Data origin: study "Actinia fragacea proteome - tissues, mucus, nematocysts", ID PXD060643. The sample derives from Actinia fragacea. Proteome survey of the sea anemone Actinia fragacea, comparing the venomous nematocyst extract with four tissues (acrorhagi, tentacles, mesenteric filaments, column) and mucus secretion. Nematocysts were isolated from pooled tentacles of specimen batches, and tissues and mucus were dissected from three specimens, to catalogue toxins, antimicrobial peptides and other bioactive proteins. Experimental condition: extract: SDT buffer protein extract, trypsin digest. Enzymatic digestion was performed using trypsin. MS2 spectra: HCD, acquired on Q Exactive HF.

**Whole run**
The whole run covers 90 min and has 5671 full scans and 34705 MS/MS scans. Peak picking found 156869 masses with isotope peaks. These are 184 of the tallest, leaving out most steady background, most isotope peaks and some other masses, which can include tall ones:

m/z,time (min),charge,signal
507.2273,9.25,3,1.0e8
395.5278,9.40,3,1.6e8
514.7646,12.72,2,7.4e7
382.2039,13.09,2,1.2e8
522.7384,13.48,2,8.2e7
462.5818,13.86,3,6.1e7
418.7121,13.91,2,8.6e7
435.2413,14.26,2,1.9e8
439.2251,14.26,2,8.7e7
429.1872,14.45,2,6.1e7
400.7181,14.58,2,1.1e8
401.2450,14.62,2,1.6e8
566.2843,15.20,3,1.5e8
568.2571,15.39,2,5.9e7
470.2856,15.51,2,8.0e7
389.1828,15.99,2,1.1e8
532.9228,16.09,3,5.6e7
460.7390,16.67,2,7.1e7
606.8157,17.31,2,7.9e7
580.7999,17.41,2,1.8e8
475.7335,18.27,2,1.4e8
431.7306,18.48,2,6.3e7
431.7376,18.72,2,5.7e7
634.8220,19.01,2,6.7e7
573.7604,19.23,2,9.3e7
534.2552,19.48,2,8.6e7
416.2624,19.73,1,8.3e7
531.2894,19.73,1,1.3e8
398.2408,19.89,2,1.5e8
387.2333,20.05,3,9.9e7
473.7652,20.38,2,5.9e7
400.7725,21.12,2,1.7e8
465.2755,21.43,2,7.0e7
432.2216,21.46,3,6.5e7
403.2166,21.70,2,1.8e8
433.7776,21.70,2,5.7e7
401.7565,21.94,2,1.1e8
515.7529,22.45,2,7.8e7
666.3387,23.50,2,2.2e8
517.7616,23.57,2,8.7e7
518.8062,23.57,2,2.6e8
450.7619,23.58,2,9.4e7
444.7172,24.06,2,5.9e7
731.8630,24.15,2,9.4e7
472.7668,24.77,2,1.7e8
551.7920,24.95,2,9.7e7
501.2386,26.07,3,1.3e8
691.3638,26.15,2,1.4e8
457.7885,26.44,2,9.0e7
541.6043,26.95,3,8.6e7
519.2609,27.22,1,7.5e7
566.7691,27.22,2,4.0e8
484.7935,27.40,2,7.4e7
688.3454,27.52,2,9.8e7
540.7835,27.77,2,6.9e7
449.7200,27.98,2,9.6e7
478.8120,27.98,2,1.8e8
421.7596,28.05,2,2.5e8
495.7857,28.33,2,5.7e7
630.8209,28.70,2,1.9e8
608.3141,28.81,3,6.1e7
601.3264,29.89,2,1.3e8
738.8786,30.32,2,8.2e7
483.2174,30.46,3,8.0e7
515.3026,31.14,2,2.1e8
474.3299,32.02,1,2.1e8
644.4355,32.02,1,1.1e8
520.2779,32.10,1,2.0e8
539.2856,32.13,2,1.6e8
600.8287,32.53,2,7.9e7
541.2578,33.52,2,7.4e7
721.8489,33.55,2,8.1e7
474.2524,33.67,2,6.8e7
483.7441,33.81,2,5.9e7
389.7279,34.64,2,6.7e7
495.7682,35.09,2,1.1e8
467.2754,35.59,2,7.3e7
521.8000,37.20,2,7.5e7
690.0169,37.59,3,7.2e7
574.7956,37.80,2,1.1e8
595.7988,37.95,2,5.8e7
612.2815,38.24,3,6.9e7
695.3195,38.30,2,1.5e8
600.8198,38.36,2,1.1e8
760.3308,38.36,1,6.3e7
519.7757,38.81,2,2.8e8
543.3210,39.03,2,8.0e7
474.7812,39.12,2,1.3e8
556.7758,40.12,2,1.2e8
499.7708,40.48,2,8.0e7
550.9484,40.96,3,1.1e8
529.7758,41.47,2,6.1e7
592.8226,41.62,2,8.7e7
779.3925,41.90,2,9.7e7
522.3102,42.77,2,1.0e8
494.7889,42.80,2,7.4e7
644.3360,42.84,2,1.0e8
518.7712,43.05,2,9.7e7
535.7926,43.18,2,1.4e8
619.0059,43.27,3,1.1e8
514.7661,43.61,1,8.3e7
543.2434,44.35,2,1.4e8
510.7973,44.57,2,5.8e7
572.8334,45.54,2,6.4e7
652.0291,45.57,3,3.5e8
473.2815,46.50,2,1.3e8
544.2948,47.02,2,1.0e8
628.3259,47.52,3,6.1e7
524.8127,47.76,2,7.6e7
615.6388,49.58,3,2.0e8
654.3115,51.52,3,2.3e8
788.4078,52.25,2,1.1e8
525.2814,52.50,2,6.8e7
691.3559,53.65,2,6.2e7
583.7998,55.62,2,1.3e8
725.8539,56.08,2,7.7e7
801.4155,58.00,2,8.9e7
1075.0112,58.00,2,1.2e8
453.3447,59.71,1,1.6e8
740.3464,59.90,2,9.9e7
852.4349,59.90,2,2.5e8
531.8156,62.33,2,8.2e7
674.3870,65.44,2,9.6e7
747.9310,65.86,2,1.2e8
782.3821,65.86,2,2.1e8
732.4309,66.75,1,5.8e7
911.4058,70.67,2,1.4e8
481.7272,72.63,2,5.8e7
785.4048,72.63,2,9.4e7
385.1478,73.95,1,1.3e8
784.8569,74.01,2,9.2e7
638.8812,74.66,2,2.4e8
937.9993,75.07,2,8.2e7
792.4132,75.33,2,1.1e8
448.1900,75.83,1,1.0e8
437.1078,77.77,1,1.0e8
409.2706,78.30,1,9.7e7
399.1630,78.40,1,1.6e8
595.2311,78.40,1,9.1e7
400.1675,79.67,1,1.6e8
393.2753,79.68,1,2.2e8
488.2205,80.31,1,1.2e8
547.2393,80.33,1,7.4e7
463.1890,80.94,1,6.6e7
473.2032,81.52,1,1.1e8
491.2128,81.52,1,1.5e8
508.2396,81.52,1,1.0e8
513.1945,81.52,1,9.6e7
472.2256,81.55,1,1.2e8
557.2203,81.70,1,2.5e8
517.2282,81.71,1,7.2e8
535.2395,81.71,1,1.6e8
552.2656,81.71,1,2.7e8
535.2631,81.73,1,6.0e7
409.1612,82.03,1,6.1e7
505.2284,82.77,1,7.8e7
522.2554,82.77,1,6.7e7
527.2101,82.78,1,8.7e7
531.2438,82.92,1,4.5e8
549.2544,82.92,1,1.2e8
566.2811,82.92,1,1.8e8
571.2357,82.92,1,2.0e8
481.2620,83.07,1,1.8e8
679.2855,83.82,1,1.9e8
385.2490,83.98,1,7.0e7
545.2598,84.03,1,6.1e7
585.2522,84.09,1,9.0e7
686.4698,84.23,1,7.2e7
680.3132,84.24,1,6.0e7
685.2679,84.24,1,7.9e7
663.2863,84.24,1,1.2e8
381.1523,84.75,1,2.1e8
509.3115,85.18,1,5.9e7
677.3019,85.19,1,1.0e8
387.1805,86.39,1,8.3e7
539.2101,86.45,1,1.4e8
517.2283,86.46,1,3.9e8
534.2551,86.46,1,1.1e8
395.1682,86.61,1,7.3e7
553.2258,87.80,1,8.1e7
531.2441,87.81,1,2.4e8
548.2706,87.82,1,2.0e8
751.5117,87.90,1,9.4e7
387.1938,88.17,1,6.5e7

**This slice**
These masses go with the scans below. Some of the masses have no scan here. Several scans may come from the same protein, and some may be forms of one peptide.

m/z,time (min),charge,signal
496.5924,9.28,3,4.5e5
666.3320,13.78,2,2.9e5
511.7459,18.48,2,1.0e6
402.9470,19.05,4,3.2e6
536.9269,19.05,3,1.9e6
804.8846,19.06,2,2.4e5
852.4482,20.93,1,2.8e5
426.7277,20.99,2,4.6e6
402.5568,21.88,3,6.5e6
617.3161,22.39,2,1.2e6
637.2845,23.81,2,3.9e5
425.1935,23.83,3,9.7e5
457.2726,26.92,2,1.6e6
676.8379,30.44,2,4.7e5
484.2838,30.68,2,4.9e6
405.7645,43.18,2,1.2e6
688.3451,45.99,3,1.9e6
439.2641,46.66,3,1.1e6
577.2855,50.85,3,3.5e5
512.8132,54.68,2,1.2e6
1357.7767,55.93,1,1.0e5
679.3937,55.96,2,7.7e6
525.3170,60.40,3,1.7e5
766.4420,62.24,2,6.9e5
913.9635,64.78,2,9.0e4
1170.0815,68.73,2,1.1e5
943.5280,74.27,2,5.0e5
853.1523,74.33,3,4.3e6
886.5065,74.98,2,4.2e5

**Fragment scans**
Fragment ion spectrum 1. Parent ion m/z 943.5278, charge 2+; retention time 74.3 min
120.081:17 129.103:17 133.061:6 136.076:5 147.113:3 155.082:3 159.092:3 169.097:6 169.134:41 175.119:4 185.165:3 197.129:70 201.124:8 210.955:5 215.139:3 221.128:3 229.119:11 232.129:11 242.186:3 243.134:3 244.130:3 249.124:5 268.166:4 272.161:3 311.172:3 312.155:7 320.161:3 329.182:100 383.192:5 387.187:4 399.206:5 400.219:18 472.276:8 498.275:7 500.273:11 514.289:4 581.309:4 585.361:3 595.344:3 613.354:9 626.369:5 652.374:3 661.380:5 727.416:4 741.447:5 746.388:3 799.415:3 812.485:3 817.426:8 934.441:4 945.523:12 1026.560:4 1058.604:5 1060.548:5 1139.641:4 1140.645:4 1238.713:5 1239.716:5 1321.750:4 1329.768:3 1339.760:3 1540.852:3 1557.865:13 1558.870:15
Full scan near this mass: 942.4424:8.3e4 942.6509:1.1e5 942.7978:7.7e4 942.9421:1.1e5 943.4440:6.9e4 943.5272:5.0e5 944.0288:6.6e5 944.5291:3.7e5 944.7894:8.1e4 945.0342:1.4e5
Putative peptide: VETGILKPGMLVTFAPVN
Confidence: 0.99
Lower-ranked matches: nothing close
Source protein: Elongation factor 1-alpha (LOC116294151, A0A6P8HMH9, Actinia tenebrosa)
Annotation: 120.081 imm. F; 133.061 y1; 155.082 int. PG; 169.097 int. AP; 169.134 int. PV-28; 197.129 int. PV; 201.124 a2; 221.128 int. TF-28; 229.119 b2; 232.129 y2; 242.186 int. LK; 249.124 int. TF; 268.166 int. APV; 272.161 int. TGI; 311.172 y3-18; 312.155 b3-18; 320.161 int. TFA; 329.182 y3; 383.192 y4-17; 387.187 b4; 399.206 int. PGML; 400.219 y4; 472.276 a5; 498.275 int. PGMLV; 500.273 b5; 585.361 a6; 595.344 b6-18; 613.354 b6; 661.380 b13-18^2; 741.447 b7; 1026.560 b10; 1139.641 b11; 1140.645 b11 iso1; 1238.713 b12; 1239.716 b12 iso1; 1321.750 b13-18; 1339.760 b13; 1540.852 b15-17; 1557.865 b15; 1558.870 b15 iso1

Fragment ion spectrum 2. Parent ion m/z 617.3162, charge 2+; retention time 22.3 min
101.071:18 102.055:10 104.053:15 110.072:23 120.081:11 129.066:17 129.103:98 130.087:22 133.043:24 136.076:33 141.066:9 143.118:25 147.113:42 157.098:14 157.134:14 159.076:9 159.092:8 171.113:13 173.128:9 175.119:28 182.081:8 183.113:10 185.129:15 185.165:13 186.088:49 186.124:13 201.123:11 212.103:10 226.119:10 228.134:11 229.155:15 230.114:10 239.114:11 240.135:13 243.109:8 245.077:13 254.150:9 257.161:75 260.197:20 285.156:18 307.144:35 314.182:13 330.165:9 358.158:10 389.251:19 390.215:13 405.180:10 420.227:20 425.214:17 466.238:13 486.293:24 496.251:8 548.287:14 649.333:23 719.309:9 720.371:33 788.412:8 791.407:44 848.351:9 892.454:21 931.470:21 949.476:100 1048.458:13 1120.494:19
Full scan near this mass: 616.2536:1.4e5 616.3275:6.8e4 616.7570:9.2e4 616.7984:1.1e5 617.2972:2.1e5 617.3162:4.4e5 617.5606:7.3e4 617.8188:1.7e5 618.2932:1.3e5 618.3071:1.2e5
Putative peptide: AGGVGTAATQLC(+57.02)K
Confidence: 0.99
Lower-ranked matches: nothing close
Source protein: Synaptic vesicle membrane protein VAT-1 homolog (LOC116295166, A0A6P8I1L8, Actinia tenebrosa)
Annotation: 101.071 a2; 129.066 b2; 129.103 y1-18; 130.087 y1-17; 133.043 imm. C(cam); 147.113 y1; 186.088 b3; 212.103 int. GTA-18; 230.114 int. GTA; 257.161 a4; 285.156 b4; 307.144 y2; 420.227 y3; 425.214 b6-18; 466.238 y9-18^2; 496.251 b7-18; 548.287 y4; 649.333 y5; 720.371 y6; 791.407 y7; 892.454 y8; 931.470 y9-18; 949.476 y9

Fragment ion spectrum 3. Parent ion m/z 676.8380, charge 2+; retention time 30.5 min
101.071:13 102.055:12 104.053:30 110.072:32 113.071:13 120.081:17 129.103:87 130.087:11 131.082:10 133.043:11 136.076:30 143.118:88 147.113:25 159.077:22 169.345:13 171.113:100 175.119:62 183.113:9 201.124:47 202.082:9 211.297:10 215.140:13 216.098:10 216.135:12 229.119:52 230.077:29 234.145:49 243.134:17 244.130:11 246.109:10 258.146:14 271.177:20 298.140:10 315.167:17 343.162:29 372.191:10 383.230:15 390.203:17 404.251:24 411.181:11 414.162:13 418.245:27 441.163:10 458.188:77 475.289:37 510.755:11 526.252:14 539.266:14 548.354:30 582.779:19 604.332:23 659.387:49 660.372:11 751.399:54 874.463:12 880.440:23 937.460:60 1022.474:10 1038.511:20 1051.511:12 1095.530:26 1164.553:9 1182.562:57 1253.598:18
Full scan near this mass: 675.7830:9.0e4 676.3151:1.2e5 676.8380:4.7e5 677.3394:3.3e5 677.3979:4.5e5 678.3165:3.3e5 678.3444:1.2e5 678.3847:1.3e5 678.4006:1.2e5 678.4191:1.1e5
Putative peptide: VASGTGEFEAGISK
Confidence: 0.99
Lower-ranked matches: nothing close
Source protein: Elongation factor 1-alpha (LOC116294151, A0A6P8HMH9, Actinia tenebrosa)
Annotation: 102.055 imm. E; 120.081 imm. F; 129.103 y1-18; 130.087 y1-17; 131.082 int. AS-28; 143.118 a2; 147.113 y1; 159.077 int. AS; 171.113 b2; 183.113 int. IS-18; 201.124 int. IS; 216.098 int. ASG; 216.135 y2-18; 234.145 y2; 246.109 int. SGT; 258.146 b3; 315.167 b4; 404.251 y4; 475.289 y5; 510.755 y10-18^2; 539.266 y11-18^2; 582.779 y12-18^2; 604.332 y6; 751.399 y7; 880.440 y8; 937.460 y9; 1038.511 y10; 1095.530 y11; 1164.553 y12-18; 1182.562 y12; 1253.598 y13

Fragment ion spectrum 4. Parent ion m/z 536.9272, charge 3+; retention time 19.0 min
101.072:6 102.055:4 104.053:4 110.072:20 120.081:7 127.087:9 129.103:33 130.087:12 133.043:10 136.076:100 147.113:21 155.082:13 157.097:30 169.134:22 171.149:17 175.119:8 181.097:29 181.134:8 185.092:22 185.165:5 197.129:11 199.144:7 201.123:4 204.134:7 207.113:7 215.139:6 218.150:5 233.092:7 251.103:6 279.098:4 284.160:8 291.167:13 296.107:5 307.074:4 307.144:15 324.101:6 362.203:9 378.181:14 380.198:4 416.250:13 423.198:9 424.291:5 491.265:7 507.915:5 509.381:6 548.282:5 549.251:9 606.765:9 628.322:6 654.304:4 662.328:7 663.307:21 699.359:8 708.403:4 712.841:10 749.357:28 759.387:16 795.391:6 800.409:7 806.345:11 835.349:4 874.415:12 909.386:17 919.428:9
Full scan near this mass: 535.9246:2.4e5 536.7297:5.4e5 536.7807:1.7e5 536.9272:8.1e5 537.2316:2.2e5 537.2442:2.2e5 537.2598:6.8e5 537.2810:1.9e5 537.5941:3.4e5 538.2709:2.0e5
Putative peptide: SPVLDC(+57.02)HTAHIAC(+57.02)K
Confidence: 0.99
Lower-ranked matches: nothing close
Source protein: Elongation factor 1-alpha (LOC116294151, A0A6P8HMH9, Actinia tenebrosa)
Annotation: 110.072 imm. H; 129.103 y1-18; 130.087 y1-17; 133.043 imm. C(cam); 147.113 y1; 157.097 a2; 185.092 b2; 284.160 b3; 307.144 y2; 378.181 y3; 491.265 y4; 507.915 y13^3; 549.251 y9^2; 606.765 y10^2; 628.322 y5; 663.307 y11^2; 699.359 y6; 712.841 y12^2; 800.409 y7

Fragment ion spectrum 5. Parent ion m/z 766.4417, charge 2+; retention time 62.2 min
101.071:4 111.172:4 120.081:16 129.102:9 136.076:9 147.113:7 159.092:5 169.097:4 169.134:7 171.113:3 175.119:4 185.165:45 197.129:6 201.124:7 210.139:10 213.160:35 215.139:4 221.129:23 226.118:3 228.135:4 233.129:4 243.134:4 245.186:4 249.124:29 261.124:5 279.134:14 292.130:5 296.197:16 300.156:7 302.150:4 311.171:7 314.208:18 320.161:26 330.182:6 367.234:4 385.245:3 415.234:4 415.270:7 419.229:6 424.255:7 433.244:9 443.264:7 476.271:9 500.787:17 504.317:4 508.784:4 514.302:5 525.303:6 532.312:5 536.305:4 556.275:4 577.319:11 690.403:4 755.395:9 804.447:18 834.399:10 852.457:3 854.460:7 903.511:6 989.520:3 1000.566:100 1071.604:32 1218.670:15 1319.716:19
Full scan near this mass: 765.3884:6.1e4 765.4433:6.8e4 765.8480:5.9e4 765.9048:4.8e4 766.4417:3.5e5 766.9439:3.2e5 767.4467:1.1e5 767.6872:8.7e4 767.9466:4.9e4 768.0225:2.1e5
Putative peptide: LVTFAPVNLTTEVK
Confidence: 0.99
Lower-ranked matches: nothing close
Source protein: Elongation factor 1-alpha (LOC116294151, A0A6P8HMH9, Actinia tenebrosa)
Annotation: 120.081 imm. F; 129.102 y1-18; 147.113 y1; 169.097 int. AP; 169.134 int. PV-28; 185.165 a2; 197.129 int. PV; 201.124 int. VT; 213.160 b2; 215.139 int. LT; 221.129 int. TF-28; 228.135 int. NL; 249.124 int. TF; 296.197 b3-18; 302.150 int. TFA-18; 311.171 int. PVN; 314.208 b3; 320.161 int. TFA; 415.234 int. FAPV; 419.229 int. VTFA; 424.255 int. PVNL; 443.264 b4-18; 476.271 y4; 500.787 y9^2; 504.317 a5; 514.302 b5-18; 525.303 int. PVNLT; 532.312 b5; 536.305 y10^2; 577.319 y5; 690.403 y6; 804.447 y7; 903.511 y8; 1000.566 y9; 1071.604 y10; 1218.670 y11; 1319.716 y12

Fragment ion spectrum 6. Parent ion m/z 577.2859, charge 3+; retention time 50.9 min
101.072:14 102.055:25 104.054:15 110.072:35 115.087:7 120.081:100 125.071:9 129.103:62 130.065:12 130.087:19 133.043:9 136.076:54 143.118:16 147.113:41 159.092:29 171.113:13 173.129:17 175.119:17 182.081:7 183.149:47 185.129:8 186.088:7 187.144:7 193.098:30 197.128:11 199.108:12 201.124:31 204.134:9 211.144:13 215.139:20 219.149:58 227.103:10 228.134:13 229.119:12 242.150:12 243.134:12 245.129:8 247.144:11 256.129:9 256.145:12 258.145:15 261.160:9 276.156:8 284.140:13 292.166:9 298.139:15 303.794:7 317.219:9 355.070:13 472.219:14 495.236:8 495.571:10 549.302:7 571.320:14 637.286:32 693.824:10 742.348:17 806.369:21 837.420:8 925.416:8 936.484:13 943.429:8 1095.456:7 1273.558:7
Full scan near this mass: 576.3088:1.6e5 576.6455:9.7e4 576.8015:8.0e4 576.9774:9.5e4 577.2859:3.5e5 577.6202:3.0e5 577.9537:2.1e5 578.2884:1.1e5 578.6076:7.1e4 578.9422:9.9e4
Putative peptide: FVPISGWHGDNMLEK
Confidence: 0.99
Lower-ranked matches: nothing close
Source protein: Elongation factor 1-alpha (LOC116294151, A0A6P8HMH9, Actinia tenebrosa)
Annotation: 102.055 imm. E; 104.054 imm. M; 110.072 imm. H; 120.081 imm. F; 129.103 y1-18; 130.087 y1-17; 147.113 y1; 159.092 imm. W; 219.149 a2; 247.144 b2; 258.145 y2-18; 276.156 y2; 472.219 y8^2; 495.236 y13^3; 495.571 y13^3 iso1; 637.286 y11^2; 693.824 y12^2; 742.348 y13^2; 806.369 y7; 925.416 y8-18; 943.429 y8; 1273.558 y11

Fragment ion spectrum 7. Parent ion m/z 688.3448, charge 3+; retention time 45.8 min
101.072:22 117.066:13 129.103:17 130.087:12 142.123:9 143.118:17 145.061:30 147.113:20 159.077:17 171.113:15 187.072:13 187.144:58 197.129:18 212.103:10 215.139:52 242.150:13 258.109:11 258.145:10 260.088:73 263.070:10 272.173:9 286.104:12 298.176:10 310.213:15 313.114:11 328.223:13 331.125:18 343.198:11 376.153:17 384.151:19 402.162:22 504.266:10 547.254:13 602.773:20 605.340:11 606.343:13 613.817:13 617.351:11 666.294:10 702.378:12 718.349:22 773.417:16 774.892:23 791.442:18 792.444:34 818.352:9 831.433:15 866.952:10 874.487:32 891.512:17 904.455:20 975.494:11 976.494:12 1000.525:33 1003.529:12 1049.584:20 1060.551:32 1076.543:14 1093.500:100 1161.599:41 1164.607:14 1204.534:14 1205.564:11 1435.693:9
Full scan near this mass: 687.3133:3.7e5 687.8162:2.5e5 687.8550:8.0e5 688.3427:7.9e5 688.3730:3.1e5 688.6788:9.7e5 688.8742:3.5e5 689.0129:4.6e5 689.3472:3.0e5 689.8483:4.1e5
Putative peptide: SGDAALVTLQPSKDMC(+71.04)VEK
Confidence: 0.35
Lower-ranked matches: another sequence or form (0.65)
Source protein: Elongation factor 1-alpha (LOC116294151, A0A6P8HMH9, Actinia tenebrosa), if the peptide is right
Annotation: 101.072 imm. Q; 117.066 a2; 129.103 y1-18; 130.087 y1-17; 145.061 b2; 147.113 y1; 258.109 int. DAA; 258.145 y2-18; 260.088 b3; 313.114 b4-18; 331.125 b4; 343.198 int. TLQ; 384.151 b5-18; 402.162 b5; 774.892 y13^2; 831.433 y14^2; 866.952 y15^2

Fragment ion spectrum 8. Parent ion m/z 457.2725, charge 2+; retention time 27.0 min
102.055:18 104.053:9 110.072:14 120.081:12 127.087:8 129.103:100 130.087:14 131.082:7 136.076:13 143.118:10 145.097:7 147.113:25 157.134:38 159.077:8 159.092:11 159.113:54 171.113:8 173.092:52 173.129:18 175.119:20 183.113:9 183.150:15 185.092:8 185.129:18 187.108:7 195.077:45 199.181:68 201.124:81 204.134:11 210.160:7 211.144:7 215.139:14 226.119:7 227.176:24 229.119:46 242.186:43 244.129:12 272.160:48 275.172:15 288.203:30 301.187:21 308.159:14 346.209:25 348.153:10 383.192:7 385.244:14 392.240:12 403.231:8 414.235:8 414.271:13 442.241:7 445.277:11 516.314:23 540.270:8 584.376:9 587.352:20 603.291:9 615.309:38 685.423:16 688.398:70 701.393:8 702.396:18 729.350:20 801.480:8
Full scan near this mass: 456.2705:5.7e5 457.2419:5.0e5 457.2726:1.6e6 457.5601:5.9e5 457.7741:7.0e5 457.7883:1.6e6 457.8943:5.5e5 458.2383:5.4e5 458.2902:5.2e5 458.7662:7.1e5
Putative peptide: VETGILKPG
Confidence: 0.80
Lower-ranked matches: another sequence or form (0.20)
Source protein: Elongation factor 1-alpha (LOC116294151, A0A6P8HMH9, Actinia tenebrosa), if the peptide is right
Annotation: 102.055 imm. E; 173.092 y2; 201.124 a2; 229.119 b2; 301.187 y3; 414.271 y4; 584.376 y6; 685.423 y7

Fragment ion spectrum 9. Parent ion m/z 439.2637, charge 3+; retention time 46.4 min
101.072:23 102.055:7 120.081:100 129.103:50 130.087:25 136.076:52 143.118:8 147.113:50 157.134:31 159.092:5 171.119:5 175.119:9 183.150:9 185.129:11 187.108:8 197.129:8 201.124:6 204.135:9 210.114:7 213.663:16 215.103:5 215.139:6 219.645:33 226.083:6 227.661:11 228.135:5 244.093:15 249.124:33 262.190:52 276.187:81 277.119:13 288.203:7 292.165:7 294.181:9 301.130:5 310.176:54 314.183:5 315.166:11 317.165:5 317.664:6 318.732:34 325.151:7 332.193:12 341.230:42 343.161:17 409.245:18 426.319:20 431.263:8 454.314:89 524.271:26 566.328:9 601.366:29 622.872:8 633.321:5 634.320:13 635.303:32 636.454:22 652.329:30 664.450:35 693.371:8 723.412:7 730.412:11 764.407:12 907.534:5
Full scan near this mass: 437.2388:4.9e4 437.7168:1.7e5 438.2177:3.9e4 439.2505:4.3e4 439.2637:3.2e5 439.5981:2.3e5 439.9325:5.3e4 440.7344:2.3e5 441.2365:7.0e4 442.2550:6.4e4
Putative peptide: ALRLPLQDVYK
Confidence: 0.99
Lower-ranked matches: nothing close
Source protein: Elongation factor 1-alpha (LOC116294151, A0A6P8HMH9, Actinia tenebrosa)
Annotation: 101.072 imm. Q; 129.103 y1-18; 130.087 y1-17; 136.076 imm. Y; 147.113 y1; 157.134 a2; 171.119 b3^2; 185.129 b2; 187.108 int. DV-28; 215.103 int. DV; 227.661 b4^2; 244.093 int. QD; 276.187 b5^2; 292.165 y2-18; 310.176 y2; 317.664 y5-18^2; 341.230 b3; 343.161 int. QDV; 409.245 y3; 426.319 a4; 454.314 b4; 524.271 y4; 566.328 y9^2; 622.872 y10^2; 634.320 y5-18; 635.303 y5-17; 636.454 a6; 652.329 y5; 664.450 b6; 907.534 b8

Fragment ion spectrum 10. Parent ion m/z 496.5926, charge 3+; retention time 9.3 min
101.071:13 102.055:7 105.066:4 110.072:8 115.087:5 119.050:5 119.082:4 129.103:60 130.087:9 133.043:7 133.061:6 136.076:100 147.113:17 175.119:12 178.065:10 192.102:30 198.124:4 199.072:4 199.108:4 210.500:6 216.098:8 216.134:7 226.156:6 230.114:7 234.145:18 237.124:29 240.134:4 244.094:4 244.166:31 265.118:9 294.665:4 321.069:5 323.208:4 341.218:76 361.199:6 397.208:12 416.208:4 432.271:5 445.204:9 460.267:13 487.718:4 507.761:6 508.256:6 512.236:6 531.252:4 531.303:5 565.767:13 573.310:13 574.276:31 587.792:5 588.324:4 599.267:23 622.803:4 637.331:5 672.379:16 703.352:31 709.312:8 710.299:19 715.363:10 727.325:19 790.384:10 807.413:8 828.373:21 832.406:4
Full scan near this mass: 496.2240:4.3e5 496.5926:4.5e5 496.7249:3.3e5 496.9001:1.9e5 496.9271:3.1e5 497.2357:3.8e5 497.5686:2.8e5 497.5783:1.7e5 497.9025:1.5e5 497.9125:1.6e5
Putative peptide: RGFVAGDSKNDPPK
Confidence: 0.99
Lower-ranked matches: nothing close
Source protein: Elongation factor 1-alpha (LOC116294151, A0A6P8HMH9, Actinia tenebrosa)
Annotation: 129.103 y1-18; 130.087 y1-17; 147.113 y1; 226.156 y2-18; 244.094 int. AGD; 244.166 y2; 294.665 b6^2; 323.208 y3-18; 341.218 y3; 361.199 b3; 432.271 a4; 445.204 int. DSKN; 460.267 b4; 507.761 b10-18^2; 508.256 b10-17^2; 531.303 b5; 565.767 b11-17^2; 574.276 b11^2; 588.324 b6; 622.803 b12^2; 703.352 b7; 790.384 b8

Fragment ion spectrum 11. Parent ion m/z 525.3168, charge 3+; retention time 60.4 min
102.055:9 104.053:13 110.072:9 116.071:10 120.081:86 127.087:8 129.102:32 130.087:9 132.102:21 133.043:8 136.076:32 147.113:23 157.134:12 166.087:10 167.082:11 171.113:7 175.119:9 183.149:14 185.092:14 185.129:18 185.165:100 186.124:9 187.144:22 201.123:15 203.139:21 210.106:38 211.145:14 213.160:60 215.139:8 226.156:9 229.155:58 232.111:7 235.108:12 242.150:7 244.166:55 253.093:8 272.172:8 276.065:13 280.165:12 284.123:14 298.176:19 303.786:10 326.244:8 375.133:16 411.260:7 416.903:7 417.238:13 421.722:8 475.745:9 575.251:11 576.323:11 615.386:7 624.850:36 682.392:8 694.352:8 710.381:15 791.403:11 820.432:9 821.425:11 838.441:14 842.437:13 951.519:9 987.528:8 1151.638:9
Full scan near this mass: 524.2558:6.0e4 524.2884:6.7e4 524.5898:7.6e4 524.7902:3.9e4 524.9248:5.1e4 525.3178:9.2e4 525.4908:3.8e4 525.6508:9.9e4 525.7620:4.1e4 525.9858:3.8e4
Putative peptide: LVLPSLLQHDLTPK
Confidence: 0.99
Lower-ranked matches: nothing close
Source protein: Isoamyl acetate-hydrolyzing esterase 1 homolog (LOC116288231, A0A6P8H620, Actinia tenebrosa)
Annotation: 110.072 imm. H; 129.102 y1-18; 130.087 y1-17; 147.113 y1; 185.165 a2; 213.160 b2; 226.156 y2-18; 244.166 y2; 280.165 int. LPS-18; 298.176 int. LPS; 326.244 b3; 411.260 int. LPSL; 416.903 y11^3; 576.323 y10^2; 624.850 y11^2; 710.381 y6; 820.432 y7-18; 821.425 y7-17; 838.441 y7; 951.519 y8; 1151.638 y10

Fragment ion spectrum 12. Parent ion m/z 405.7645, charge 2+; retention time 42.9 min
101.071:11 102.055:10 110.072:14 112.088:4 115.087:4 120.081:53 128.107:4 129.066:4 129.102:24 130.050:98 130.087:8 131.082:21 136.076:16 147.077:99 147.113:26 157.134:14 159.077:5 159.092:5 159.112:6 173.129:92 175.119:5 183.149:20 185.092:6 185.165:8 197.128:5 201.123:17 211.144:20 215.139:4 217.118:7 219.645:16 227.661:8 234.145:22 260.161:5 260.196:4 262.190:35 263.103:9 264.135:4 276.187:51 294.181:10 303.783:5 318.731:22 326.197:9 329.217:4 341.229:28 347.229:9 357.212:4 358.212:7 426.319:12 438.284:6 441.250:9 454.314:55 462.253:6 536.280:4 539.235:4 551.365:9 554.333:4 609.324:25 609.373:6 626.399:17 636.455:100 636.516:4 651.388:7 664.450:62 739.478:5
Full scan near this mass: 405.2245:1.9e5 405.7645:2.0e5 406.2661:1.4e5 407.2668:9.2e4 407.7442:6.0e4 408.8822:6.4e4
Against scan 9, this peptide measures about 505.25 Da lighter. Recurring here: scan 9's b3, b4, b4^2, b5^2 and b6. Shifted by that mass: that scan's y5 to 147.077 (y1 here).
Putative peptide: ALRLPLQ
Confidence: 0.99
Lower-ranked matches: nothing close
Source protein: Elongation factor 1-alpha (LOC116294151, A0A6P8HMH9, Actinia tenebrosa)
Annotation: 101.071 imm. Q; 112.088 imm. R-17; 129.066 y1-18; 130.050 y1-17; 147.077 y1; 157.134 a2; 227.661 b4^2; 260.161 y2; 276.187 b5^2; 341.229 b3; 357.212 y3; 426.319 a4; 454.314 b4; 551.365 b5; 609.373 y5-17; 626.399 y5; 636.455 a6; 664.450 b6; 739.478 y6

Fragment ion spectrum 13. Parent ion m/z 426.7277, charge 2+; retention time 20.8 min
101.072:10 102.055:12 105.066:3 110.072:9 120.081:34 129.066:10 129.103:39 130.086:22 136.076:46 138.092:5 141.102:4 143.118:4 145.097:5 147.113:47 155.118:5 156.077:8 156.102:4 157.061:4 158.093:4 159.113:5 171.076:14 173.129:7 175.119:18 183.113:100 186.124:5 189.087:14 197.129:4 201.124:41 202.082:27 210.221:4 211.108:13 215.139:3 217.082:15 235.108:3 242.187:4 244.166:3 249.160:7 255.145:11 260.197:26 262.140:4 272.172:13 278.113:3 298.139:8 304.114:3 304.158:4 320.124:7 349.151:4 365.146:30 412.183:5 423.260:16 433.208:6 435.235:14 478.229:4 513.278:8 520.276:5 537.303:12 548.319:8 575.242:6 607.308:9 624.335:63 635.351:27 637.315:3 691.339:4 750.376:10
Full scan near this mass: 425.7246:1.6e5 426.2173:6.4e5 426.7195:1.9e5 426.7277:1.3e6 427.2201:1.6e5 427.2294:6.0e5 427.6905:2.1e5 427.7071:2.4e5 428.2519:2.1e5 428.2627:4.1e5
Putative peptide: EVSNYLK
Confidence: 0.95
Lower-ranked matches: nothing close
Source protein: Elongation factor 1-alpha (LOC116294151, A0A6P8HMH9, Actinia tenebrosa)
Annotation: 102.055 a1; 129.103 y1-18; 130.086 y1-17; 136.076 imm. Y; 147.113 y1; 201.124 a2; 211.108 b2-18; 242.187 y2-18; 260.197 y2; 298.139 b3-18; 304.158 y5-17^2; 365.146 int. SNY; 412.183 b4-18; 423.260 y3; 478.229 int. SNYL; 520.276 y4-17; 537.303 y4; 575.242 b5-18; 607.308 y5-17; 624.335 y5

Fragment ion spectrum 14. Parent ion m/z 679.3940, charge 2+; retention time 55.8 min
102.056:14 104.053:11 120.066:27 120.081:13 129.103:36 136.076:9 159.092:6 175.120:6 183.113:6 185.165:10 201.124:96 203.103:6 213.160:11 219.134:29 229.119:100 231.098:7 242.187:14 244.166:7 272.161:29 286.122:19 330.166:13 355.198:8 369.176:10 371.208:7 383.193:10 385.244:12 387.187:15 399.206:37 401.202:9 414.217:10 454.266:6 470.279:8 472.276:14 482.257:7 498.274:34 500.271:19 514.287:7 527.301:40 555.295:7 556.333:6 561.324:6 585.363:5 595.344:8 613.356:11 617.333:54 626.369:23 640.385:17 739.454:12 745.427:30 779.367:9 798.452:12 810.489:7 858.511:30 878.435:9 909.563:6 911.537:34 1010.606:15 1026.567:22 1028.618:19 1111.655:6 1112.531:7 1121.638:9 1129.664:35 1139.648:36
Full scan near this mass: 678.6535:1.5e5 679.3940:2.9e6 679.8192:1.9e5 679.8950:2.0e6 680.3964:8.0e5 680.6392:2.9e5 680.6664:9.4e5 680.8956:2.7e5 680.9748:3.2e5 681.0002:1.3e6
Against scan 1, this peptide measures about 528.27 Da lighter. The peaks in common include scan 1's b2, b4, b5, b6, b10 and b11.
Putative peptide: VETGILKPGMLVT
Confidence: 0.99
Lower-ranked matches: nothing close
Source protein: Elongation factor 1-alpha (LOC116294151, A0A6P8HMH9, Actinia tenebrosa)
Annotation: 102.056 y1-18; 104.053 imm. M; 120.066 y1; 185.165 int. LV-28; 201.124 a2; 203.103 int. ET-28; 213.160 int. LV; 219.134 y2; 229.119 b2; 231.098 int. ET; 242.187 int. LK; 272.161 int. TGI; 286.122 int. PGM; 330.166 b3; 369.176 b4-18; 385.244 int. TGIL; 387.187 b4; 399.206 int. PGML; 401.202 int. ETGI; 414.217 int. KPGM; 472.276 a5; 482.257 b5-18; 498.274 int. PGMLV; 500.271 b5; 556.333 y11-18^2; 561.324 b11-18^2; 585.363 a6; 595.344 b6-18; 613.356 b6; 617.333 y6; 745.427 y7; 858.511 y8; 1010.606 y10-18; 1026.567 b10; 1028.618 y10; 1111.655 y11-18; 1121.638 b11-18; 1129.664 y11; 1139.648 b11

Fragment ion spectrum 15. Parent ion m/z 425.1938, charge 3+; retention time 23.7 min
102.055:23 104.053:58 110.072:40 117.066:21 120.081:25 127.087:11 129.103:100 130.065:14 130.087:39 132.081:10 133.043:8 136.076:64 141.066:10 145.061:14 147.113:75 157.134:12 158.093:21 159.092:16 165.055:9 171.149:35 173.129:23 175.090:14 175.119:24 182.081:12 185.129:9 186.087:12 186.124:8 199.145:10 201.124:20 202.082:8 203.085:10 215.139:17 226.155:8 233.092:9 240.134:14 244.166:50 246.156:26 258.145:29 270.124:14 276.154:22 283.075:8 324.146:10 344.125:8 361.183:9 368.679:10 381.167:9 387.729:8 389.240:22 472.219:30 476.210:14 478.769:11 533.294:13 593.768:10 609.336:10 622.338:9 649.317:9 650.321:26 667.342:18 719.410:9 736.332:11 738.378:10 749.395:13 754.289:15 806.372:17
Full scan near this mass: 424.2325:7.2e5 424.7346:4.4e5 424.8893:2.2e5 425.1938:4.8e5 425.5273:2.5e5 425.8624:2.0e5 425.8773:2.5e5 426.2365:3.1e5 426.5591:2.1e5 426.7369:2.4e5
Compared with scan 6, the neutral mass is about 456.28 Da lighter. Shared peaks include scan 6's y1, y2, y7 and y8^2.
Putative peptide: SGWHGDNMLEK
Confidence: 0.99
Lower-ranked matches: nothing close
Source protein: Elongation factor 1-alpha (LOC116294151, A0A6P8HMH9, Actinia tenebrosa)
Annotation: 102.055 imm. E; 104.053 imm. M; 110.072 imm. H; 117.066 a2; 129.103 y1-18; 130.087 y1-17; 145.061 b2; 147.113 y1; 159.092 imm. W; 258.145 y2-18; 276.154 y2; 381.167 int. GWH; 389.240 y3; 472.219 y8^2; 593.768 y10^2; 754.289 b7; 806.372 y7

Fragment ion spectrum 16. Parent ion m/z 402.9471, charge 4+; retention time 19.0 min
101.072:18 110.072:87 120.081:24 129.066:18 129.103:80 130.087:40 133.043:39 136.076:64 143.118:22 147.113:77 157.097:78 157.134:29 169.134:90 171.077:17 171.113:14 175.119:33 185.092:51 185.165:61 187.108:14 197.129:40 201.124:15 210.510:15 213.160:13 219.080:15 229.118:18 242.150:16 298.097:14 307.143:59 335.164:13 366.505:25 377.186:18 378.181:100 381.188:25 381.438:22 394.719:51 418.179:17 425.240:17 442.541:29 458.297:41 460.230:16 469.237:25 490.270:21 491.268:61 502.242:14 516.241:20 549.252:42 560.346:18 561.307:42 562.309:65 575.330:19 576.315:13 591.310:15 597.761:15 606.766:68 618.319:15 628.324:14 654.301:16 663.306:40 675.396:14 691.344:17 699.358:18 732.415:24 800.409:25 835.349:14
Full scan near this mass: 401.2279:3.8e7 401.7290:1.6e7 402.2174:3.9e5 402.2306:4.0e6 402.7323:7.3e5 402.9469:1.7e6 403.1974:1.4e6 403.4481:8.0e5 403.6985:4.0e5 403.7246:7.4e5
Same neutral mass as scan 4, at another charge and at about the same time. The peaks in common include scan 4's y3, y4, y5, y6, y7, y9^2, y10^2 and y11^2.
Putative peptide: SPVLDC(+57.02)HTAHIAC(+57.02)K
Confidence: 0.99
Lower-ranked matches: nothing close
Source protein: Elongation factor 1-alpha (LOC116294151, A0A6P8HMH9, Actinia tenebrosa)
Annotation: 110.072 imm. H; 129.103 y1-18; 130.087 y1-17; 133.043 imm. C(cam); 147.113 y1; 157.097 a2; 169.134 int. PV-28; 185.092 b2; 185.165 int. VL-28; 197.129 int. PV; 201.124 int. LD-28; 213.160 int. VL; 229.118 int. LD; 298.097 int. C(+57.02)H; 307.143 y2; 366.505 y9^3; 378.181 y3; 381.188 y13^4; 381.438 y13^4 iso1; 425.240 int. PVLD; 442.541 y11^3; 460.230 y8-18^2; 469.237 y8^2; 491.268 y4; 549.252 y9^2; 597.761 y10-18^2; 606.766 y10^2; 628.324 y5; 663.306 y11^2; 699.358 y6; 800.409 y7

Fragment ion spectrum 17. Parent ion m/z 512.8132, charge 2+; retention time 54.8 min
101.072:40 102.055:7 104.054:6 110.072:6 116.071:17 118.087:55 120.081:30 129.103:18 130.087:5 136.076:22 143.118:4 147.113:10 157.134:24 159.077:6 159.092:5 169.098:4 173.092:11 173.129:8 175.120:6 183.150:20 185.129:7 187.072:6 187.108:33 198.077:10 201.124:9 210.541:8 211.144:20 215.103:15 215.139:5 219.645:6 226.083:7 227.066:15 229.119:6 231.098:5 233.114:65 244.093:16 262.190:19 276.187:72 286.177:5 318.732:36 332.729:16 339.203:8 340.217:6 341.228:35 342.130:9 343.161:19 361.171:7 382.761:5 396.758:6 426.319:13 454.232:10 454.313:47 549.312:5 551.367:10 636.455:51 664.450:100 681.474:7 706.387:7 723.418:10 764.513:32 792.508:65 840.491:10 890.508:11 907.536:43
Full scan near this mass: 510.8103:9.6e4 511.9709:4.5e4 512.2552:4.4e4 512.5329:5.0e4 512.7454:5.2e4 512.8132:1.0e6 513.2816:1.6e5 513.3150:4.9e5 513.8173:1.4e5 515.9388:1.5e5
Relative to scan 12, the neutral mass is about 214.10 Da heavier. The peaks in common include scan 12's b3, b4, b5, b5^2 and b6. Moved by the same mass: scan 12's y1 to 361.171 (y3 here), y5 to 840.491 (y7 here).
Putative peptide: ALRLPLQDV
Confidence: 0.99
Lower-ranked matches: nothing close
Source protein: Elongation factor 1-alpha (LOC116294151, A0A6P8HMH9, Actinia tenebrosa)
Annotation: 101.072 imm. Q; 118.087 y1; 157.134 a2; 183.150 int. LP-28; 185.129 b2; 211.144 int. LP; 215.103 y2-18; 233.114 y2; 244.093 int. QD; 276.187 b5^2; 332.729 b6^2; 339.203 int. PLQ; 341.228 b3; 343.161 y3-18; 361.171 y3; 396.758 b7^2; 426.319 a4; 454.232 int. PLQD; 454.313 b4; 551.367 b5; 636.455 a6; 664.450 b6; 764.513 a7; 792.508 b7; 840.491 y7; 890.508 b8-17; 907.536 b8

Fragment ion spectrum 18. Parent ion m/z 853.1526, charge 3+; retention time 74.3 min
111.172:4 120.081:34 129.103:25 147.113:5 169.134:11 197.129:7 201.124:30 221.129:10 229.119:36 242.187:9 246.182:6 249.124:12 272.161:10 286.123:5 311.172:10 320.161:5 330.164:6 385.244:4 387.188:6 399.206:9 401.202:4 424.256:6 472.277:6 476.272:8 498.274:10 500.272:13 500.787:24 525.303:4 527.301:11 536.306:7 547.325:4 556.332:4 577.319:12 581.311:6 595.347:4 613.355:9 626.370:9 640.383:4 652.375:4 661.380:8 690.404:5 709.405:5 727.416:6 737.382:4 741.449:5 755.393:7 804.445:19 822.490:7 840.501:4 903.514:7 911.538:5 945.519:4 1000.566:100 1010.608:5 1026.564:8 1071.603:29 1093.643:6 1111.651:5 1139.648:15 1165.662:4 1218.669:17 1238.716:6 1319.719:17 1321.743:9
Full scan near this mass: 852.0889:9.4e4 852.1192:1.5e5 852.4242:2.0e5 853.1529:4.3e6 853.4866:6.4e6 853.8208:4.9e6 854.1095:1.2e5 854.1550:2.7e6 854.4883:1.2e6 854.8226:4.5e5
Against scan 1, the neutral mass is about 671.39 Da heavier. Shared peaks include scan 1's b2, b4, b5, b6, b7, b10, b11 and b12. Shifted by that mass: scan 1's y1 to 804.445 (y7 here), y2 to 903.514 (y8 here), y3 to 1000.566 (y9 here), y4 to 1071.603 (y10 here).
Putative peptide: VETGILKPGMLVTFAPVNLTTEVK
Confidence: 0.99
Lower-ranked matches: nothing close
Source protein: Elongation factor 1-alpha (LOC116294151, A0A6P8HMH9, Actinia tenebrosa)
Annotation: 120.081 imm. F; 129.103 y1-18; 147.113 y1; 169.134 int. PV-28; 197.129 int. PV; 201.124 a2; 221.129 int. TF-28; 229.119 b2; 242.187 int. LK; 246.182 y2; 249.124 int. TF; 272.161 int. TGI; 286.123 int. PGM; 311.172 int. PVN; 320.161 int. TFA; 330.164 b3; 385.244 int. TGIL; 387.188 b4; 399.206 int. PGML; 401.202 int. ETGI; 424.256 int. PVNL; 472.277 a5; 476.272 y4; 498.274 int. PGMLV; 500.272 b5; 500.787 y9^2; 525.303 int. PVNLT; 527.301 y10-18^2; 536.306 y10^2; 577.319 y5; 595.347 b6-18; 613.355 b6; 661.380 b13-18^2; 690.404 y6; 741.449 b7; 804.445 y7; 903.514 y8; 1000.566 y9; 1026.564 b10; 1071.603 y10; 1111.651 a11; 1139.648 b11; 1218.669 y11; 1238.716 b12; 1319.719 y12; 1321.743 b13-18

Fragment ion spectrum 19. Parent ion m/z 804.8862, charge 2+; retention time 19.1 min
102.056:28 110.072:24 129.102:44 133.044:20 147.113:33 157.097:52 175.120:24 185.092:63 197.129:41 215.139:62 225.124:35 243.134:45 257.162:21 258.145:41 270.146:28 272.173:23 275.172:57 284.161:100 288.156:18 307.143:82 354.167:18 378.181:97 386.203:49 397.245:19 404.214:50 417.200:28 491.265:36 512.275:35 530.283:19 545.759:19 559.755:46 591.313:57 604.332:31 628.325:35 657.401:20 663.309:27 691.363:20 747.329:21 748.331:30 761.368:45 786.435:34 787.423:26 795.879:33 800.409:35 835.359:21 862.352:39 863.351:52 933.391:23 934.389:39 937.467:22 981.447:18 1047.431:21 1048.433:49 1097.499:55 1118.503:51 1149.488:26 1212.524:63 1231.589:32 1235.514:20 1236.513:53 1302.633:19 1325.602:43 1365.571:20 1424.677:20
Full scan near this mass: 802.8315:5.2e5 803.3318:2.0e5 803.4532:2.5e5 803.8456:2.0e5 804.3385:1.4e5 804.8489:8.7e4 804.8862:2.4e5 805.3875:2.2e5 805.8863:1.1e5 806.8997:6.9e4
Same neutral mass as scan 16, at another charge and at about the same time. The peaks in common include that scan's b2, y1, y2, y3, y4, y5, y7 and y11^2.
Putative peptide: SPVLDC(+57.02)HTAHIAC(+57.02)K
Confidence: 0.99
Lower-ranked matches: nothing close
Source protein: Elongation factor 1-alpha (LOC116294151, A0A6P8HMH9, Actinia tenebrosa)
Annotation: 110.072 imm. H; 129.102 y1-18; 133.044 imm. C(cam); 147.113 y1; 157.097 a2; 185.092 b2; 197.129 int. PV; 284.161 b3; 307.143 y2; 378.181 y3; 397.245 b4; 491.265 y4; 512.275 b5; 559.755 b10^2; 628.325 y5; 663.309 y11^2; 761.368 y13^2; 795.879 p-18^2; 800.409 y7; 937.467 y8; 981.447 b9; 1097.499 y9; 1118.503 b10; 1212.524 y10; 1231.589 b11; 1302.633 b12; 1325.602 y11; 1424.677 y12

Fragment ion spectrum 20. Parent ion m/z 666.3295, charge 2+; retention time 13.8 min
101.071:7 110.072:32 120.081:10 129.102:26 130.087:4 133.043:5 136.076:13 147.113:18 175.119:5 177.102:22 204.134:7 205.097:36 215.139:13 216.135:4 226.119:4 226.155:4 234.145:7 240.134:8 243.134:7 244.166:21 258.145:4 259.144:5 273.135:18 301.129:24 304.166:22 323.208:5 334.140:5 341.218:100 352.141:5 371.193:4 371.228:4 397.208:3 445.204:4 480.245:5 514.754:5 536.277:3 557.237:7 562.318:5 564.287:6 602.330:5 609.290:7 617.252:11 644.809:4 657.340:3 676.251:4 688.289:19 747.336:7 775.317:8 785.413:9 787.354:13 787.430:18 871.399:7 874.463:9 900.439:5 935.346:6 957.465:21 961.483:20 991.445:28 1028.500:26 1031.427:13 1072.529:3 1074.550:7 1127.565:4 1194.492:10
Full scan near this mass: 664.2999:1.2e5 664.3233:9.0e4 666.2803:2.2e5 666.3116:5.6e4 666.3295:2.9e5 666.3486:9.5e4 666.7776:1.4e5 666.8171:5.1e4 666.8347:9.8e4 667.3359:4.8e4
Compared with scan 10, the neutral mass is about 156.11 Da lighter. Shared peaks include scan 10's y1, y2 and y3.
Putative peptide: GFVAGDSKNDPPK
Confidence: 0.90
Lower-ranked matches: nothing close
Source protein: Elongation factor 1-alpha (LOC116294151, A0A6P8HMH9, Actinia tenebrosa)
Annotation: 120.081 imm. F; 129.102 y1-18; 130.087 y1-17; 147.113 y1; 177.102 a2; 205.097 b2; 216.135 int. SK; 226.155 y2-18; 244.166 y2; 304.166 b3; 323.208 y3-18; 341.218 y3; 445.204 int. DSKN; 514.754 y10^2; 564.287 y11^2; 785.413 y7; 900.439 y8; 957.465 y9; 991.445 b10; 1028.500 y10; 1127.565 y11

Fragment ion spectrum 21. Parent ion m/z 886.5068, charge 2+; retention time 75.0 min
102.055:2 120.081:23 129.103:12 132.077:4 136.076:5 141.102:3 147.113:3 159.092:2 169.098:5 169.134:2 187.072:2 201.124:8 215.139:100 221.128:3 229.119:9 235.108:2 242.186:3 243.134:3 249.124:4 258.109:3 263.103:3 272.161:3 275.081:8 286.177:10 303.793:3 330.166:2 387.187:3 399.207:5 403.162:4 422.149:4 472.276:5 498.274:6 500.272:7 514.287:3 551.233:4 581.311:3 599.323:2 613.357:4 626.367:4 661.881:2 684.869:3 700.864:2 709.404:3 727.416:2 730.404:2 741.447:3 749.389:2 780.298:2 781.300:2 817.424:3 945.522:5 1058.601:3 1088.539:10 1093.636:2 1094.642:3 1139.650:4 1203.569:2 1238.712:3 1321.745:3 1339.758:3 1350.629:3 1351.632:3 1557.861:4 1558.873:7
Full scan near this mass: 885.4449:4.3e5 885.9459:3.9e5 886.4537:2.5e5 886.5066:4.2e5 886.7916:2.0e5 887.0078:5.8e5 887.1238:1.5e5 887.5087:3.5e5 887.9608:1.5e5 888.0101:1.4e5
Against scan 1, this peptide measures about 114.04 Da lighter. The peaks in common include that scan's b4, b5, b6, b7, b11, b12, b13 and b15. Moved by the same mass: scan 1's y3 to 215.139 (y2 here), y4 to 286.177 (y3 here).
Putative peptide: VETGILKPGMLVTFAPV
Confidence: 0.99
Lower-ranked matches: nothing close
Source protein: Elongation factor 1-alpha (LOC116294151, A0A6P8HMH9, Actinia tenebrosa)
Annotation: 102.055 imm. E; 120.081 imm. F; 141.102 int. AP-28; 169.098 int. AP; 201.124 a2; 215.139 y2; 221.128 int. TF-28; 229.119 b2; 242.186 int. LK; 249.124 int. TF; 272.161 int. TGI; 286.177 y3; 330.166 b3; 387.187 b4; 399.207 int. PGML; 472.276 a5; 498.274 int. PGMLV; 500.272 b5; 599.323 int. PGMLVT; 613.357 b6; 661.881 b13-17^2; 741.447 b7; 1139.650 b11; 1238.712 b12; 1321.745 b13-18; 1339.758 b13; 1557.861 b15; 1558.873 b15 iso1

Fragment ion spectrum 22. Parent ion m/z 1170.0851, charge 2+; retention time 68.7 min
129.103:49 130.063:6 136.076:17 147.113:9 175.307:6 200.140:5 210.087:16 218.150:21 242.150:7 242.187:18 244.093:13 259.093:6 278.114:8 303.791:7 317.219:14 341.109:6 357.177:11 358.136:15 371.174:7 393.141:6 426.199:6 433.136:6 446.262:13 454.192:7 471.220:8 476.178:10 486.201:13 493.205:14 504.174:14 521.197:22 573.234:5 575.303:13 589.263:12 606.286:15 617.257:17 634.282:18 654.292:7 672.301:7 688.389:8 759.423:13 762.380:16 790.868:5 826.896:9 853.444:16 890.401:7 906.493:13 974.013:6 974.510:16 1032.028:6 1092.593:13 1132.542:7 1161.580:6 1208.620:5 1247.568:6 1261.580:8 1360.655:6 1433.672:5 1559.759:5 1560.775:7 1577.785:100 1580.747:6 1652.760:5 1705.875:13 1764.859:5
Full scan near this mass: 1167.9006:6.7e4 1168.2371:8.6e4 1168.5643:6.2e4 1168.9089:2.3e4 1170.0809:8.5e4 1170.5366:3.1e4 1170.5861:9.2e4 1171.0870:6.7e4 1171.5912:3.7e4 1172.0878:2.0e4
Putative peptide: YNDGALKPC(+57.02)IDSVFALEEVAK
Confidence: 0.99
Lower-ranked matches: nothing close
Source protein: Synaptic vesicle membrane protein VAT-1 homolog (LOC116295166, A0A6P8I1L8, Actinia tenebrosa)
Annotation: 129.103 y1-18; 136.076 imm. Y; 147.113 y1; 200.140 y2-18; 218.150 y2; 242.150 int. GAL; 242.187 int. LK; 244.093 int. DGA; 259.093 int. EE; 278.114 b2; 317.219 y3; 357.177 int. DGAL; 358.136 int. NDGA; 371.174 int. PC(+57.02)I; 393.141 b3; 433.136 b4-17; 446.262 y4; 476.178 int. C(+57.02)IDS; 486.201 int. PC(+57.02)ID; 493.205 a5; 504.174 b5-17; 521.197 b5; 573.234 int. PC(+57.02)IDS; 575.303 y5; 606.286 a6; 617.257 b6-17; 634.282 b6; 672.301 int. PC(+57.02)IDSV; 688.389 y6; 759.423 y7; 762.380 b7; 790.868 b14^2; 853.444 y15^2; 906.493 y8; 974.013 y18^2; 1092.593 y10; 1132.542 b10; 1161.580 p-17^2; 1247.568 b11; 1433.672 b13; 1559.759 y14-18; 1560.775 y14-17; 1577.785 y14; 1580.747 b14; 1705.875 y15; 1764.859 b16

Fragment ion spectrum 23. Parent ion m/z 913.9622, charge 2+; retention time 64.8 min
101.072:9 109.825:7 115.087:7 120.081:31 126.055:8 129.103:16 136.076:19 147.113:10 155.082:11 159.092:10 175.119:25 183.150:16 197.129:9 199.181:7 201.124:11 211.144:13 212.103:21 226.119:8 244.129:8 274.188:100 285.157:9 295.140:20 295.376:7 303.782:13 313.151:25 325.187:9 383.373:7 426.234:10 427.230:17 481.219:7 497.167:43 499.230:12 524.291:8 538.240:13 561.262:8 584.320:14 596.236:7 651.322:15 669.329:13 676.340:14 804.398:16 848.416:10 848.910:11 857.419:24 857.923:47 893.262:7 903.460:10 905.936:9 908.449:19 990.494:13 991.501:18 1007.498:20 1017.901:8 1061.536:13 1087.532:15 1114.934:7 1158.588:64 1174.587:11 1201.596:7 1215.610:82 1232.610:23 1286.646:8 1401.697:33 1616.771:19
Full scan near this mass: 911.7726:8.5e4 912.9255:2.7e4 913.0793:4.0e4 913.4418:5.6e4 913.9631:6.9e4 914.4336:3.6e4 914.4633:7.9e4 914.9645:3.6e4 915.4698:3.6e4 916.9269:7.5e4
Putative peptide: LPGGTWGPASVQWTDVR
Confidence: 0.99
Lower-ranked matches: nothing close
Source protein: Myoferlin-like isoform X1 (LOC116291269, A0A6P8HEV5, Actinia tenebrosa)
Annotation: 101.072 imm. Q; 155.082 int. PG; 159.092 imm. W; 175.119 y1; 183.150 a2; 211.144 b2; 212.103 int. PGG; 226.119 int. GPA; 274.188 y2; 313.151 int. PGGT; 325.187 b4; 426.234 b5; 499.230 int. PGGTW; 651.322 b7-18; 669.329 b7; 676.340 y5; 804.398 y6; 848.416 y16-18^2; 848.910 y16-17^2; 857.419 y16^2; 857.923 y16^2 iso1; 903.460 y7; 990.494 y8; 1061.536 y9; 1158.588 y10; 1215.610 y11; 1401.697 y12; 1616.771 y15

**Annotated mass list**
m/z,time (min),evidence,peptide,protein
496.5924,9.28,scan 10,RGFVAGDSKNDPPK,Elongation factor 1-alpha (A0A6P8HMH9)
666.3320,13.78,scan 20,GFVAGDSKNDPPK,Elongation factor 1-alpha (A0A6P8HMH9)
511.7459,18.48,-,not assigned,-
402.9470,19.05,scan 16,SPVLDC(+57.02)HTAHIAC(+57.02)K,Elongation factor 1-alpha (A0A6P8HMH9)
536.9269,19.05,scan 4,SPVLDC(+57.02)HTAHIAC(+57.02)K,Elongation factor 1-alpha (A0A6P8HMH9)
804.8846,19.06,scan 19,SPVLDC(+57.02)HTAHIAC(+57.02)K,Elongation factor 1-alpha (A0A6P8HMH9)
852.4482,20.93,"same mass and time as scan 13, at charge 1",EVSNYLK,Elongation factor 1-alpha (A0A6P8HMH9)
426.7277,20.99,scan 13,EVSNYLK,Elongation factor 1-alpha (A0A6P8HMH9)
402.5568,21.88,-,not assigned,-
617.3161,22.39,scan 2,AGGVGTAATQLC(+57.02)K,Synaptic vesicle membrane protein VAT-1 homolog (A0A6P8I1L8)
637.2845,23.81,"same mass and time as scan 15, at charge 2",SGWHGDNMLEK,Elongation factor 1-alpha (A0A6P8HMH9)
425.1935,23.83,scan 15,SGWHGDNMLEK,Elongation factor 1-alpha (A0A6P8HMH9)
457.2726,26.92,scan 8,VETGILKPG (uncertain),"Elongation factor 1-alpha (A0A6P8HMH9), if the peptide is right"
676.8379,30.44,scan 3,VASGTGEFEAGISK,Elongation factor 1-alpha (A0A6P8HMH9)
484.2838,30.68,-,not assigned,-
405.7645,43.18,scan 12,ALRLPLQ,Elongation factor 1-alpha (A0A6P8HMH9)
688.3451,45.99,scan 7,SGDAALVTLQPSKDMC(+71.04)VEK (only a guess),"Elongation factor 1-alpha (A0A6P8HMH9), if the peptide is right"
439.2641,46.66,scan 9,ALRLPLQDVYK,Elongation factor 1-alpha (A0A6P8HMH9)
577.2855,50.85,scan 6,FVPISGWHGDNMLEK,Elongation factor 1-alpha (A0A6P8HMH9)
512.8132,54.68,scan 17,ALRLPLQDV,Elongation factor 1-alpha (A0A6P8HMH9)
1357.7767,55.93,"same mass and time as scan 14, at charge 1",VETGILKPGMLVT,Elongation factor 1-alpha (A0A6P8HMH9)
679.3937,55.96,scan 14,VETGILKPGMLVT,Elongation factor 1-alpha (A0A6P8HMH9)
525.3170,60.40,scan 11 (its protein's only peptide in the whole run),LVLPSLLQHDLTPK,Isoamyl acetate-hydrolyzing esterase 1 homolog (A0A6P8H620) (rests on one peptide)
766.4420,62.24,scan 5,LVTFAPVNLTTEVK,Elongation factor 1-alpha (A0A6P8HMH9)
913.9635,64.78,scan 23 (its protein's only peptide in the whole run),LPGGTWGPASVQWTDVR,Myoferlin-like isoform X1 (A0A6P8HEV5) (rests on one peptide)
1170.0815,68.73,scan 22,YNDGALKPC(+57.02)IDSVFALEEVAK,Synaptic vesicle membrane protein VAT-1 homolog (A0A6P8I1L8)
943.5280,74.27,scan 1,VETGILKPGMLVTFAPVN,Elongation factor 1-alpha (A0A6P8HMH9)
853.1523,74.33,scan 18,VETGILKPGMLVTFAPVNLTTEVK,Elongation factor 1-alpha (A0A6P8HMH9)
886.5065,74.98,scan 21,VETGILKPGMLVTFAPV,Elongation factor 1-alpha (A0A6P8HMH9)

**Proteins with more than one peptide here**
- Scans 1, 3, 4, 5, 6, 9, 10, 12, 13, 14, 15, 16, 17, 18, 19, 20 and 21: 15 peptides of Elongation factor 1-alpha (LOC116294151, A0A6P8HMH9, Actinia tenebrosa). These scans cover residues 124-137, 181-187, 198-212, 254-264, 276-299, 331-344 and 367-380 of its 471 residues. Scans 7 and 8 may belong here too.
- Scans 2 and 22: 2 peptides of Synaptic vesicle membrane protein VAT-1 homolog (LOC116295166, A0A6P8I1L8, Actinia tenebrosa). These scans cover residues 188-200 and 337-357 of its 422 residues.